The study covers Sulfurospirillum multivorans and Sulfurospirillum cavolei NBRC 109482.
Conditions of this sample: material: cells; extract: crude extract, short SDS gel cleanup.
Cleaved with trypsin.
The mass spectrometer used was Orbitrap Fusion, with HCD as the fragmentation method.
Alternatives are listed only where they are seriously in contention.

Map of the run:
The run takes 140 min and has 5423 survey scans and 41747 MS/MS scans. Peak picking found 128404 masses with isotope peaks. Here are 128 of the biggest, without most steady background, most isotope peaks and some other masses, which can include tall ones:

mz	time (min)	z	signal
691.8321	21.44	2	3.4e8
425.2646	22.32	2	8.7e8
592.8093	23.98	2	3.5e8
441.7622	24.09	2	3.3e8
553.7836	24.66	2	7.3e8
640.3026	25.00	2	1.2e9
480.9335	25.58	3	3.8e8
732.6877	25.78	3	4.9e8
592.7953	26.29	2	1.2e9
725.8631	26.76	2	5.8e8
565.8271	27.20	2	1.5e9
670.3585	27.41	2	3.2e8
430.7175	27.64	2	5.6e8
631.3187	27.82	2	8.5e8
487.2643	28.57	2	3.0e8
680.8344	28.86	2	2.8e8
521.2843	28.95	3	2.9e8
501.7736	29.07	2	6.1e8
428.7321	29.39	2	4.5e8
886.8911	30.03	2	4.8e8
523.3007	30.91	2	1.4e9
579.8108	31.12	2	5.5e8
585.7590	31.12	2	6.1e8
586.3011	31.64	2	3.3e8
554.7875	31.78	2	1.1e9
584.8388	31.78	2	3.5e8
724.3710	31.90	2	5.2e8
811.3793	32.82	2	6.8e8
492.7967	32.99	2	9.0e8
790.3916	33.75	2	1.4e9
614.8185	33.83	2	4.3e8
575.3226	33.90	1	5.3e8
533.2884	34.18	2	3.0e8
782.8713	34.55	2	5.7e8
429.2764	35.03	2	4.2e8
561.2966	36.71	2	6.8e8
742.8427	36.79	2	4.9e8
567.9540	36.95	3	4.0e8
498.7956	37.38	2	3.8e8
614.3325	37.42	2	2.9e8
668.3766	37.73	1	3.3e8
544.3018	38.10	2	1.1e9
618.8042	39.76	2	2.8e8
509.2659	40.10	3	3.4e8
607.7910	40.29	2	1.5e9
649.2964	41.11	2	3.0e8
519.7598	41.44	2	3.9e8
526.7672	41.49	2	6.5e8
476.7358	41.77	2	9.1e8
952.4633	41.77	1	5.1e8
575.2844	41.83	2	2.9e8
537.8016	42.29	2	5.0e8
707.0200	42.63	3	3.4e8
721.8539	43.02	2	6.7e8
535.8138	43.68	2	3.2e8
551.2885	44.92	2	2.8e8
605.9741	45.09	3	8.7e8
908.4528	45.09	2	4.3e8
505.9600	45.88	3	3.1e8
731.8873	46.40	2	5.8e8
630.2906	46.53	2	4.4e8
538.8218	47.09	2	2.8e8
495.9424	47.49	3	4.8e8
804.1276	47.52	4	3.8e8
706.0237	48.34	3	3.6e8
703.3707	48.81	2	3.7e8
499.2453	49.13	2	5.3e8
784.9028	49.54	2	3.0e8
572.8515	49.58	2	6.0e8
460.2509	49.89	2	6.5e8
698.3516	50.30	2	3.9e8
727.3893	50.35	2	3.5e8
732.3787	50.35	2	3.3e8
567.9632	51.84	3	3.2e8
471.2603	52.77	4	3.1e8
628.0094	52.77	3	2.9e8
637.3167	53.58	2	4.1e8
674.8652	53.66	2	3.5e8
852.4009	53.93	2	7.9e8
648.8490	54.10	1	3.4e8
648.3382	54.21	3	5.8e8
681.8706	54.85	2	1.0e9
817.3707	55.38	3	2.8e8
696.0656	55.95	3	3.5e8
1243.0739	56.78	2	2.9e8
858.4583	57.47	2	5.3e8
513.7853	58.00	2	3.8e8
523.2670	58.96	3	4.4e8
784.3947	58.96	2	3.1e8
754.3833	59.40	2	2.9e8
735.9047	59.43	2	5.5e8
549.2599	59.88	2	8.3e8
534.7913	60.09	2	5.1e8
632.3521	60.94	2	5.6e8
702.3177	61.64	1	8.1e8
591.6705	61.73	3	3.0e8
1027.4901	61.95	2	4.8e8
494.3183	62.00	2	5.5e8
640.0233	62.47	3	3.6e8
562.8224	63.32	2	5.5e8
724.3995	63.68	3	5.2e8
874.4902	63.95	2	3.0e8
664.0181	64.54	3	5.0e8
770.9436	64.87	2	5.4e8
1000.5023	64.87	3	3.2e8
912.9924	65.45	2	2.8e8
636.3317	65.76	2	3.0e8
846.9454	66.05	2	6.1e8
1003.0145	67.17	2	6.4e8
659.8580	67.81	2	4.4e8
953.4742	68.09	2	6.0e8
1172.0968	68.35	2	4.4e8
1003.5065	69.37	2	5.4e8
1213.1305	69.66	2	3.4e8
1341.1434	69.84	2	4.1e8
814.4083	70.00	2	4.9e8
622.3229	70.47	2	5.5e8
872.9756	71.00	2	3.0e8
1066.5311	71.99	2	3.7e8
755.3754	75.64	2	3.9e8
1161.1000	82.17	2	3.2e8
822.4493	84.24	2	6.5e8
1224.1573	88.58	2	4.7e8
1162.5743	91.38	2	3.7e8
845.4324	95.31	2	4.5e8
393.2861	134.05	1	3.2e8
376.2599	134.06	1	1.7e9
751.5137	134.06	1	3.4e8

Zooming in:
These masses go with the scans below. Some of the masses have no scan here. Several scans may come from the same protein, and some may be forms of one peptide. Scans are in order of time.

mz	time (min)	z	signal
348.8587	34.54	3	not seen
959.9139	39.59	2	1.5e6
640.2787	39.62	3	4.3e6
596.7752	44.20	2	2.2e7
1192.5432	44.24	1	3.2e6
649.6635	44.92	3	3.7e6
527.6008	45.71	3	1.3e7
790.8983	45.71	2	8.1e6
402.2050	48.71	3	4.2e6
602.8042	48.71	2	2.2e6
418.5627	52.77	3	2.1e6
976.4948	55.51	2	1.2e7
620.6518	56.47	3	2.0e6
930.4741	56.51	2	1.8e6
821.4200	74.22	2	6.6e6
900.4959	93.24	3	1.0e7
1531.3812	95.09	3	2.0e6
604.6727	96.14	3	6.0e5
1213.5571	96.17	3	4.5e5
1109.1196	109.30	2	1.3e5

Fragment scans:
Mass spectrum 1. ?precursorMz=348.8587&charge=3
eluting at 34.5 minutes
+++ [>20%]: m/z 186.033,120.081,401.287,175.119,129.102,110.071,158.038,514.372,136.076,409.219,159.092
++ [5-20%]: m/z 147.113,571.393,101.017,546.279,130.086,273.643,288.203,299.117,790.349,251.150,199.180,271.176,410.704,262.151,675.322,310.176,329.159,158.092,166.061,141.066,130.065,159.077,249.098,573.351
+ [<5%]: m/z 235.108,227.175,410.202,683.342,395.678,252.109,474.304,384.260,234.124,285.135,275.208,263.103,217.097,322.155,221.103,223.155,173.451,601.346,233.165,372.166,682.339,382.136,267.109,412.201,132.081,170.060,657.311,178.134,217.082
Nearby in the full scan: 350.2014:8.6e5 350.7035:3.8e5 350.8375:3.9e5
Possible identities: not identified

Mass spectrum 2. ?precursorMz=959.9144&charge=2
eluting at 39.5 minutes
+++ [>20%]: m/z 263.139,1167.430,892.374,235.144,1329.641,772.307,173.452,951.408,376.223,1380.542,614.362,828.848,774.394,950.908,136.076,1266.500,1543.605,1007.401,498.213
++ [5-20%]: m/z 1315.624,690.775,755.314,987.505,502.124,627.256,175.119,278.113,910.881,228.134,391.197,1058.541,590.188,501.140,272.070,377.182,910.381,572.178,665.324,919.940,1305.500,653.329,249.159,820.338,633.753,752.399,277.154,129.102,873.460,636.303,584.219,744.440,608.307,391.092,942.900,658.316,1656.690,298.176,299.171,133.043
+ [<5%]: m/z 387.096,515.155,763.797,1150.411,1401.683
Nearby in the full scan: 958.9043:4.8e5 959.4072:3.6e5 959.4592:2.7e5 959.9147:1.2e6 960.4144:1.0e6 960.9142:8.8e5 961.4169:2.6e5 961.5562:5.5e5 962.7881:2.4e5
Possible identities:
1. VYIYNVC(+57.02)DHQEC(+57.02)YR	firm
Fragment matches:
mz,ion
133.043,immonium C(cam)
136.076,immonium Y
175.119,y_1
235.144,a_2
249.159,internal YI-CO
263.139,b_2
277.154,internal YI
278.113,internal YN
376.223,b_3
377.182,internal YNV
391.197,internal IYN
498.213,y_3
584.219,y_8++
627.256,y_4
633.753,y_9++
636.303,b_5-NH3
653.329,b_5
690.775,y_10++
752.399,b_6
755.314,y_5
763.797,y_11-NH3++
772.307,y_11++
820.338,y_12-NH3++
828.848,y_12++
892.374,y_6
910.381,y_13++
910.881,y_13++ isotope
950.908,precursor-H2O++
951.408,precursor-NH3++
1007.401,y_7
1150.411,y_8-NH3
1167.430,y_8
1266.500,y_9
1380.542,y_10
1543.605,y_11
1656.690,y_12

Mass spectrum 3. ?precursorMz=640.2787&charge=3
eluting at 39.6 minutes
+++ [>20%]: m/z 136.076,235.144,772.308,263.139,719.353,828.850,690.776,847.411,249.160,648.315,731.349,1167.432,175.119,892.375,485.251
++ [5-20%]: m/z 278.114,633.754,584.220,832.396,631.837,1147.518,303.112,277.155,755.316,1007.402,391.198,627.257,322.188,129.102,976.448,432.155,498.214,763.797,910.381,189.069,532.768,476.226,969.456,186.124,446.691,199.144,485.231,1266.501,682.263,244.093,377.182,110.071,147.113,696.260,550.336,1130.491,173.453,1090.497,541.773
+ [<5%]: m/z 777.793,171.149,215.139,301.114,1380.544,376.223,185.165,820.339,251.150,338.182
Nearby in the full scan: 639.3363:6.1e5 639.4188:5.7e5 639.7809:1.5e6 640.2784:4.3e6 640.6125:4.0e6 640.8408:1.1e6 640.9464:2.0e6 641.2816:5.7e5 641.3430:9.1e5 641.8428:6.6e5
The same neutral mass as scan 2, at another charge and at about the same time. Recurring here: scan 2's y_8++, y_9, y_9++, y_10, y_10++, y_11++, y_12++ and y_13++.
Possible identities:
1. VYIYNVC(+57.02)DHQEC(+57.02)YR	firm
Fragment matches:
mz,ion
110.071,immonium H
136.076,immonium Y
175.119,y_1
235.144,a_2
249.160,internal YI-CO
263.139,b_2
277.155,internal YI
278.114,internal YN
338.182,y_2
376.223,b_3
377.182,internal YNV
391.198,internal IYN
446.691,y_6++
498.214,y_3
584.220,y_8++
627.257,y_4
633.754,y_9++
682.263,y_10-NH3++
690.776,y_10++
755.316,y_5
763.797,y_11-NH3++
772.308,y_11++
820.339,y_12-NH3++
828.850,y_12++
892.375,y_6
910.381,y_13++
1007.402,y_7
1167.432,y_8
1266.501,y_9
1380.544,y_10

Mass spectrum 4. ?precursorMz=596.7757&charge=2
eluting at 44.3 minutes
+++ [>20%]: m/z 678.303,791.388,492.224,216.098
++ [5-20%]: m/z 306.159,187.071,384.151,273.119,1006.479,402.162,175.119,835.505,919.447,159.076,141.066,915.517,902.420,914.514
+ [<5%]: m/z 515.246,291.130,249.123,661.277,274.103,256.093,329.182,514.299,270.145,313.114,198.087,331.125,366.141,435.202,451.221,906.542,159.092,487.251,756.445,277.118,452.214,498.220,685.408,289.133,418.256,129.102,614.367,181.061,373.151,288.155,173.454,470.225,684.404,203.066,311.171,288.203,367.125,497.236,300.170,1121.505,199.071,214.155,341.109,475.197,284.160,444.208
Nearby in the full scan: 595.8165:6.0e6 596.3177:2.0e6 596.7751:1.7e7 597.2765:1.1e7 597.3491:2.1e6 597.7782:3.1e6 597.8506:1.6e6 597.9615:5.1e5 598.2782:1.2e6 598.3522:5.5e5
Possible identities:
1. ADSQIWGEMR	firm
Fragment matches:
mz,ion
159.076,a_2
159.092,immonium W
175.119,y_1
187.071,b_2
198.087,internal SQ-H2O
203.066,internal DS
216.098,internal SQ
256.093,b_3-H2O
274.103,b_3
289.133,y_2-NH3
300.170,internal IW
306.159,y_2
311.171,internal SQI-H2O
313.114,internal DSQ-H2O
329.182,internal SQI
331.125,internal DSQ
373.151,internal WGE
384.151,b_4-H2O
402.162,b_4
435.202,y_3
444.208,internal DSQI
451.221,y_7-H2O++
475.197,y_4-NH3
487.251,a_5
492.224,y_4
497.236,b_5-H2O
498.220,b_5-NH3
515.246,b_5
661.277,y_5-NH3
678.303,y_5
791.388,y_6
902.420,y_7-NH3
919.447,y_7
1006.479,y_8
1121.505,y_9

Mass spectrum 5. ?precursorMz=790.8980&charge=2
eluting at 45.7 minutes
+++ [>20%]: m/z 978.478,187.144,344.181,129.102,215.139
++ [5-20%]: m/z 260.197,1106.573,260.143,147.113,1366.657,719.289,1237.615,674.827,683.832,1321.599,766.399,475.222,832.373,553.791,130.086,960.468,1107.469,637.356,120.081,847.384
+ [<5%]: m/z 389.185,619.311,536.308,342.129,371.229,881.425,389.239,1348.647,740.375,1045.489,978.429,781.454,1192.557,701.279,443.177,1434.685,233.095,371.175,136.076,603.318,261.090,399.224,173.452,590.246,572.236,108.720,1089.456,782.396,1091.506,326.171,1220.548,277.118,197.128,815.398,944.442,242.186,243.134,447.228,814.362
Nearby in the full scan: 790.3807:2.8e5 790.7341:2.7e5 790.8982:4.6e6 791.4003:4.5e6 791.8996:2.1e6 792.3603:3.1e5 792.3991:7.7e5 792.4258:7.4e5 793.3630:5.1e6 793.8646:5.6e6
Possible identities:
1. TIEMKPDETFEIK	firm
Fragment matches:
mz,ion
120.081,immonium F
129.102,y_1-H2O
130.086,y_1-NH3
147.113,y_1
187.144,a_2
197.128,b_2-H2O
215.139,b_2
233.095,internal EM-CO
242.186,y_2-H2O
243.134,internal IE
260.143,internal MK
260.197,y_2
261.090,internal EM
277.118,internal FE
326.171,b_3-H2O
342.129,internal PDE
344.181,b_3
371.175,internal EMK-H2O
371.229,y_3-H2O
389.185,internal EMK
389.239,y_3
443.177,internal PDET
447.228,a_4
475.222,b_4
536.308,y_4
553.791,y_9++
590.246,internal PDETF
603.318,b_5
619.311,y_10++
637.356,y_5
674.827,y_11-H2O++
683.832,y_11++
719.289,internal PDETFE
740.375,y_12++
766.399,y_6
815.398,b_7
881.425,y_7
944.442,b_8
960.468,y_8-H2O
978.478,y_8
1045.489,b_9
1106.573,y_9
1192.557,b_10
1237.615,y_10
1321.599,b_11
1348.647,y_11-H2O
1366.657,y_11
1434.685,b_12

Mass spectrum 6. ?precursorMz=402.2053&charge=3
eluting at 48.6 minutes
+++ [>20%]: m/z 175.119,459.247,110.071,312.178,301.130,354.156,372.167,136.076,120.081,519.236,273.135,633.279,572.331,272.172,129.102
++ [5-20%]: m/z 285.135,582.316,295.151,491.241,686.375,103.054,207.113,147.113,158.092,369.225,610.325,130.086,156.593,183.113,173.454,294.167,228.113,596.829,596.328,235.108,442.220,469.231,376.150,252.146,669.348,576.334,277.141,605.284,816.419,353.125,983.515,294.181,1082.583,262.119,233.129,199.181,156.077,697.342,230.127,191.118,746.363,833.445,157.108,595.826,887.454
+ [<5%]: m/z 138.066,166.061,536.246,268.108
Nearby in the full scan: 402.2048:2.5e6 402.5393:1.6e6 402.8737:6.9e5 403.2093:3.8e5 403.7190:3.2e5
Possible identities:
1. HYAFNLFHR	firm
Fragment matches:
mz,ion
110.071,immonium H
120.081,immonium F
136.076,immonium Y
156.593,y_2++
157.108,y_1-H2O
158.092,y_1-NH3
175.119,y_1
207.113,internal YA-CO
230.127,y_3++
235.108,internal YA
262.119,internal FN
273.135,a_2
285.135,internal FH
294.167,y_2-H2O
295.151,y_2-NH3
301.130,b_2
312.178,y_2
354.156,b_3-H2O
372.167,b_3
442.220,y_3-NH3
459.247,y_3
491.241,a_4
519.236,b_4
572.331,y_4
605.284,a_5
633.279,b_5
669.348,y_5-NH3
686.375,y_5
746.363,b_6
816.419,y_6-NH3
833.445,y_6
887.454,y_7-NH3

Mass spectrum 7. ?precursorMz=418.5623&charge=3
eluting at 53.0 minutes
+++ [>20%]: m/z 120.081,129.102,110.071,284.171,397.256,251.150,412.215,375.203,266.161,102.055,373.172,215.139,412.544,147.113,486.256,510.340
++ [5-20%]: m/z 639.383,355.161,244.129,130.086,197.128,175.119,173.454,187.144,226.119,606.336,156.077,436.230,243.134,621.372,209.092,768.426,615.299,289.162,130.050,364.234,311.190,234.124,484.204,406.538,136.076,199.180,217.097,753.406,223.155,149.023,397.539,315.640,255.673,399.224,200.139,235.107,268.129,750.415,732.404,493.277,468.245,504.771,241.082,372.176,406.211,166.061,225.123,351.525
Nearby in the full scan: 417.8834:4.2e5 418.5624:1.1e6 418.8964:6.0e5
Possible identities: unassigned

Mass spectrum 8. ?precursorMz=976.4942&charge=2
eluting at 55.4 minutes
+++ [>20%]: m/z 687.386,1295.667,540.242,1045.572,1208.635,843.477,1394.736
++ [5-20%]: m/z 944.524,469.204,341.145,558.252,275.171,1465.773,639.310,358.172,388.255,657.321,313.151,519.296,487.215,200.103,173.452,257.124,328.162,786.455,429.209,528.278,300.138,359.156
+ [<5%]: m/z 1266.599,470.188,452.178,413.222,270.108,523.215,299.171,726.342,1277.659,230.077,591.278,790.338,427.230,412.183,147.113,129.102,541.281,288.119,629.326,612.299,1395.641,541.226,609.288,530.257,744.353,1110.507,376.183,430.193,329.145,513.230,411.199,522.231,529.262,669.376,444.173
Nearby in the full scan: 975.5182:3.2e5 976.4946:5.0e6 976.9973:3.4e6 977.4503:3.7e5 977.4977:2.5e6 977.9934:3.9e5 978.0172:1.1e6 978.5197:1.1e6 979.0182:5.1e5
Possible identities:
1. ETGAQAVSYTTGVPAMIGAK	firm
Fragment matches:
mz,ion
129.102,y_1-H2O
147.113,y_1
200.103,internal AQ
257.124,internal GAQ
270.108,b_3-H2O
275.171,y_3
288.119,b_3
299.171,internal QAV
300.138,internal PAM
328.162,internal GAQA
341.145,b_4-H2O
358.172,internal TGAQ
359.156,b_4
388.255,y_4
413.222,internal PAMI
469.204,b_5-H2O
470.188,b_5-NH3
487.215,b_5
519.296,y_5
530.257,a_6
540.242,b_6-H2O
541.226,b_6-NH3
541.281,internal PAMIGA
558.252,b_6
629.326,a_7
639.310,b_7-H2O
657.321,b_7
687.386,y_7
726.342,b_8-H2O
744.353,b_8
786.455,y_8
843.477,y_9
944.524,y_10
1045.572,y_11
1208.635,y_12
1277.659,y_13-H2O
1295.667,y_13
1394.736,y_14
1465.773,y_15
Likely also present: DNVDIEGVQSEDELYAR (2+, m/z 976.45): b_2 230.077, b_3 329.145, b_4 444.173, y_9 1110.507, y_11 1266.599, y_12 1395.641

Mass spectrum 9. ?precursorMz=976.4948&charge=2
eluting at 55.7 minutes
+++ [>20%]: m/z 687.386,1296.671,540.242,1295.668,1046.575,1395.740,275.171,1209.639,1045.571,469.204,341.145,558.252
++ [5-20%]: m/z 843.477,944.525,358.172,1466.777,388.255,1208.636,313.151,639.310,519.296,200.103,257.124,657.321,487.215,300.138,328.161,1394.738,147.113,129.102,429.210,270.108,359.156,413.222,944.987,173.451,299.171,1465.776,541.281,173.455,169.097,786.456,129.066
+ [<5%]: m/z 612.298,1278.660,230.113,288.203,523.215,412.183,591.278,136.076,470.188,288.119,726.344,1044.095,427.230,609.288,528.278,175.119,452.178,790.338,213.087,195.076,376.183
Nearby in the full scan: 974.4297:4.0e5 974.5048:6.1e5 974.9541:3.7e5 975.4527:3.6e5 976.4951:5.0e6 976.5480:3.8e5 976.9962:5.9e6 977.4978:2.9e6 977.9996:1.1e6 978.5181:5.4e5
The same precursor as scan 8 and at about the same time. Recurring here: scan 8's y_8, y_9, y_10, y_11, y_12, y_13, y_14 and y_15.
Possible identities:
1. ETGAQAVSYTTGVPAMIGAK	firm
Fragment matches:
mz,ion
129.066,internal GA
129.102,y_1-H2O
136.076,immonium Y
147.113,y_1
169.097,internal PA
200.103,internal AQ
213.087,b_2-H2O
230.113,internal TGA
257.124,internal GAQ
270.108,b_3-H2O
275.171,y_3
288.119,b_3
299.171,internal QAV
300.138,internal PAM
328.161,internal GAQA
341.145,b_4-H2O
358.172,internal TGAQ
359.156,b_4
388.255,y_4
413.222,internal PAMI
469.204,b_5-H2O
470.188,b_5-NH3
487.215,b_5
519.296,y_5
540.242,b_6-H2O
541.281,internal PAMIGA
558.252,b_6
639.310,b_7-H2O
657.321,b_7
687.386,y_7
726.344,b_8-H2O
786.456,y_8
843.477,y_9
944.525,y_10
1045.571,y_11
1208.636,y_12
1295.668,y_13
1394.738,y_14
1465.776,y_15

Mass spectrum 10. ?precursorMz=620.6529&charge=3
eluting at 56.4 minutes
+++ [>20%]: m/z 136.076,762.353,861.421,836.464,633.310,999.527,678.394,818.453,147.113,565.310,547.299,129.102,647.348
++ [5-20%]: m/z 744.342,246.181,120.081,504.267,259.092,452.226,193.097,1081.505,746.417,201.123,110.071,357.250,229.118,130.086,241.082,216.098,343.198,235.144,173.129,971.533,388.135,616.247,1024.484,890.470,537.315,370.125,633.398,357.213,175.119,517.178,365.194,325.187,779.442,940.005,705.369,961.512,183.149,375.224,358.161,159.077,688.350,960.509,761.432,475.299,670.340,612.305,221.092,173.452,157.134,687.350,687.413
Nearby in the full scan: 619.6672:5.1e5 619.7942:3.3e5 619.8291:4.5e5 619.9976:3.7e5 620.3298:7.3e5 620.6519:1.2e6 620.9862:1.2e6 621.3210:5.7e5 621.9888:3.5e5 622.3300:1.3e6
Possible identities:
1. GAVHSIITGYVEEEEVK	firm
Fragment matches:
mz,ion
110.071,immonium H
129.102,y_1-H2O
130.086,y_1-NH3
136.076,immonium Y
147.113,y_1
159.077,internal TG
173.129,internal SI-CO
193.097,internal GY-CO
201.123,internal SI
221.092,internal GY
229.118,internal VE
241.082,internal EE-H2O
246.181,y_2
259.092,internal EE
357.213,y_3-H2O
358.161,internal VEE
365.194,b_4
370.125,internal EEE-H2O
375.224,y_3
388.135,internal EEE
452.226,b_5
504.267,y_4
517.178,internal EEEE
537.315,a_6
547.299,b_6-H2O
565.310,b_6
633.310,y_5
678.394,b_7
744.342,y_6-H2O
761.432,b_8-H2O
762.353,y_6
779.442,b_8
818.453,b_9-H2O
836.464,b_9
861.421,y_7
971.533,a_10
999.527,b_10
1024.484,y_8
1081.505,y_9

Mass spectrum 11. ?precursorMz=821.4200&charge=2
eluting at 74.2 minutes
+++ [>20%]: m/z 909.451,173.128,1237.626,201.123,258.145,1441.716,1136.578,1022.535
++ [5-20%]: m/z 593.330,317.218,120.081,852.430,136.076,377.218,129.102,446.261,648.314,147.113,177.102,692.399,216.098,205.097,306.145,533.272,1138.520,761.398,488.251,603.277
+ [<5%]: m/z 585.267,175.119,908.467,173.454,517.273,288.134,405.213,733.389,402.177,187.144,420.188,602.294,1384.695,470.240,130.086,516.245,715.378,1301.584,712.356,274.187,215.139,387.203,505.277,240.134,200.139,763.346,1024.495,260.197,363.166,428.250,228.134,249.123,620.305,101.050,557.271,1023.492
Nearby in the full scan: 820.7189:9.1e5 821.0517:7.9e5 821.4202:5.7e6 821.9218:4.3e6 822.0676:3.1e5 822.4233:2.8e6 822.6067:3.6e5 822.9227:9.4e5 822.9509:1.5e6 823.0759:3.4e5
Possible identities:
1. TVGFTNIGC(+57.02)VFEGLK	firm
Fragment matches:
mz,ion
120.081,immonium F
129.102,y_1-H2O
130.086,y_1-NH3
147.113,y_1
173.128,a_2
177.102,internal GF-CO
200.139,internal NI-CO
201.123,b_2
205.097,internal GF
216.098,internal TN
228.134,internal NI
240.134,b_3-H2O
249.123,internal FT
258.145,b_3
260.197,y_2
288.134,internal GFT-H2O
306.145,internal GFT
317.218,y_3
363.166,internal FTN
377.218,a_4
387.203,b_4-H2O
405.213,b_4
420.188,internal GFTN
428.250,y_4-H2O
446.261,y_4
488.251,b_5-H2O
593.330,y_5
602.294,b_6-H2O
603.277,b_6-NH3
620.305,b_6
692.399,y_6
712.356,y_13-H2O++
715.378,b_7-H2O
733.389,b_7
852.430,y_7
909.451,y_8
1022.535,y_9
1136.578,y_10
1237.626,y_11
1384.695,y_12
1441.716,y_13

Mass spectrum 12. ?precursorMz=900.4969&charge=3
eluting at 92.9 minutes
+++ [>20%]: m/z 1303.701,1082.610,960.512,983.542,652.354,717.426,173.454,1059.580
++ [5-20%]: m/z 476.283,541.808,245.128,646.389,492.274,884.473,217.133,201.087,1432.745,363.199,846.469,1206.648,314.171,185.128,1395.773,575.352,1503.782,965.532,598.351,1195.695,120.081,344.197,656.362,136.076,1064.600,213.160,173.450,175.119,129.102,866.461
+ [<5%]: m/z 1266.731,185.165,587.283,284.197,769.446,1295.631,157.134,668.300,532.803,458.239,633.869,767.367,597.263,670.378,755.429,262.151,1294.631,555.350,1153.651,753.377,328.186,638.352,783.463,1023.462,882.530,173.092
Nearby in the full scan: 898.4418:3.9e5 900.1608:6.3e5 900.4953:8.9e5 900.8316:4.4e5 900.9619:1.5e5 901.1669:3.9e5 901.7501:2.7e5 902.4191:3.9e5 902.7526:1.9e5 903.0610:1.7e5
Possible identities: no reliable match

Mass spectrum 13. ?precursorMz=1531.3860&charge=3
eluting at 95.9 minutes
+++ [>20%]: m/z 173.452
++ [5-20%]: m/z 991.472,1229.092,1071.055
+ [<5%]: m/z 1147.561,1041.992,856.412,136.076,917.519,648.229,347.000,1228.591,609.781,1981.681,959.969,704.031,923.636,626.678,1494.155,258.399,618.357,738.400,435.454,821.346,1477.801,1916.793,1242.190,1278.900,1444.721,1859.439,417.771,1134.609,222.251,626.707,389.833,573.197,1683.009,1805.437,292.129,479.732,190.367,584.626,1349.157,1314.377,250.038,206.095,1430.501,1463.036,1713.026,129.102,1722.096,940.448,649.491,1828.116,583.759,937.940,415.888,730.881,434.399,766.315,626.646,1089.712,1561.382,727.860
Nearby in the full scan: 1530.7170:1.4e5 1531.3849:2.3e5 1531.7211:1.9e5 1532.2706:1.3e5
Possible identities: unknown

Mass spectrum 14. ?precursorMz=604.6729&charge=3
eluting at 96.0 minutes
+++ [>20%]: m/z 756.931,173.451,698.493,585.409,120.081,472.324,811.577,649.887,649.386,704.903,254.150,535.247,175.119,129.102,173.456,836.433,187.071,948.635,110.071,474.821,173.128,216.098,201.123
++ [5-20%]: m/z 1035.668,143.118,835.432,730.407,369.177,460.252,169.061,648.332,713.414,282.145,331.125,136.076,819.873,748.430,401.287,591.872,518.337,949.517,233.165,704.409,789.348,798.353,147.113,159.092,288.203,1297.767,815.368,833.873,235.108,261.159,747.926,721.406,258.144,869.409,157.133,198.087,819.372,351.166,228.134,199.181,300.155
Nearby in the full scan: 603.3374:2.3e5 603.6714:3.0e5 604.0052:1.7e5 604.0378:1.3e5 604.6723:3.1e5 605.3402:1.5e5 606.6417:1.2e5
Possible identities:
1. EGISQDFSHLLIALLR	firm
Fragment matches:
mz,ion
110.071,immonium H
120.081,immonium F
169.061,b_2-H2O
173.128,internal IS-CO
175.119,y_1
187.071,b_2
198.087,internal SQ-H2O
201.123,internal IS
216.098,internal SQ
235.108,internal FS
258.144,internal GIS
282.145,b_3-H2O
288.203,y_2
300.155,b_3
331.125,internal SQD
369.177,b_4-H2O
401.287,y_3
472.324,y_4
474.821,y_8++
518.337,y_9++
585.409,y_5
591.872,y_10++
649.386,y_11++
649.887,y_11++ isotope
698.493,y_6
704.409,y_12-H2O++
704.903,y_12-NH3++
713.414,y_12++
747.926,y_13-H2O++
748.430,y_13-H2O++ isotope
756.931,y_13++
811.577,y_7
948.635,y_8
1035.668,y_9
1297.767,y_11

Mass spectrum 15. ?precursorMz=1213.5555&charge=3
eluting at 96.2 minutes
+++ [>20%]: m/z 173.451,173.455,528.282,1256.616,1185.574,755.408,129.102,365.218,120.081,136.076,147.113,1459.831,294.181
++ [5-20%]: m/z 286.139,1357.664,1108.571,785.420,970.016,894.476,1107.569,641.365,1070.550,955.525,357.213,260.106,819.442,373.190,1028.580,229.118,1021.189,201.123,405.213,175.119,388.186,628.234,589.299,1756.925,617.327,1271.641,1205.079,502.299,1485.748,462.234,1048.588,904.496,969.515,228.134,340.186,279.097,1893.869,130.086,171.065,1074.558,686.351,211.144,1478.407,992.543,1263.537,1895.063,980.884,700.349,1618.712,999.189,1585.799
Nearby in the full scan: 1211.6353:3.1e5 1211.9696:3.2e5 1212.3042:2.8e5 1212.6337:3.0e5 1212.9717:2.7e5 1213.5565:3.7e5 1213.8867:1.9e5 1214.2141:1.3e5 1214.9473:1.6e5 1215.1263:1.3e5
Possible identities: not identified

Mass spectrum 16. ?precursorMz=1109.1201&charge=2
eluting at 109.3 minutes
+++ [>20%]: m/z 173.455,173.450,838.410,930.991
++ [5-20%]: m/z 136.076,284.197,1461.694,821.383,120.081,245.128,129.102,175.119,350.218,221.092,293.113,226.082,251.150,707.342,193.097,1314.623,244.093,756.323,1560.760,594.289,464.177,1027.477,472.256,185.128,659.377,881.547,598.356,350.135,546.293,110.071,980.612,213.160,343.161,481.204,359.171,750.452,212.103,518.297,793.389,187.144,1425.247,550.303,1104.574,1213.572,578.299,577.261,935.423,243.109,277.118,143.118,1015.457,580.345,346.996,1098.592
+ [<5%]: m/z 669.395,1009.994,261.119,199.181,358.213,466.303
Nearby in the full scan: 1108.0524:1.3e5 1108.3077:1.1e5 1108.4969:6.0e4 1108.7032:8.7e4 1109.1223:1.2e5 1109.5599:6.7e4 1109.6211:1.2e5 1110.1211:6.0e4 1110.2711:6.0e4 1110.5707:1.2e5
Possible identities: unidentified

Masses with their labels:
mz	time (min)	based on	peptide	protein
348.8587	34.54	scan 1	unassigned	-
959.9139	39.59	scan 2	VYIYNVC(+57.02)DHQEC(+57.02)YR	Saccharopine dehydrogenase, putative (A0AA86AR64)
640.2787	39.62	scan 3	VYIYNVC(+57.02)DHQEC(+57.02)YR	Saccharopine dehydrogenase, putative (A0AA86AR64)
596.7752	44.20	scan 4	ADSQIWGEMR	fdhI3
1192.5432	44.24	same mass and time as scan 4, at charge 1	ADSQIWGEMR	fdhI3
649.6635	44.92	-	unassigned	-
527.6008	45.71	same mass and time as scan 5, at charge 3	TIEMKPDETFEIK	Saccharopine dehydrogenase, putative (A0AA86AR64)
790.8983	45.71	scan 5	TIEMKPDETFEIK	Saccharopine dehydrogenase, putative (A0AA86AR64)
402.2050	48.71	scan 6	HYAFNLFHR	fdhI3
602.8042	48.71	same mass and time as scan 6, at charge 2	HYAFNLFHR	fdhI3
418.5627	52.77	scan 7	unassigned	-
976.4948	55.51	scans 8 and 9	ETGAQAVSYTTGVPAMIGAK	Saccharopine dehydrogenase, putative (A0AA86AR64)
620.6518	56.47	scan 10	GAVHSIITGYVEEEEVK	fdhI3
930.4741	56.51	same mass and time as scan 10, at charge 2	GAVHSIITGYVEEEEVK	fdhI3
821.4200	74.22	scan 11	TVGFTNIGC(+57.02)VFEGLK	Saccharopine dehydrogenase, putative (A0AA86AR64)
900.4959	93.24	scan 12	unassigned	-
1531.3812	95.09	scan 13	unassigned	-
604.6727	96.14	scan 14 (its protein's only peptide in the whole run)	EGISQDFSHLLIALLR	Transglutaminase-like superfamily domain-containing protein (A0AA86AK79) (rests on one peptide)
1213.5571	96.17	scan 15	unassigned	-
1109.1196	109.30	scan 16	unassigned	-

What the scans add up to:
- Scans 2, 3, 5, 8, 9 and 11: 4 peptides of Saccharopine dehydrogenase, putative (SMUL_2982, A0AA86AR64). These scans cover residues 302-316, 323-356 and 392-404 of its 404 residues.
- Scans 4, 6 and 10: 3 peptides of Formate dehydrogenase, cytochrome B subunit (fdhI3, A0AA86ANK1). These scans cover residues 21-30, 91-99 and 267-283 of its 299 residues.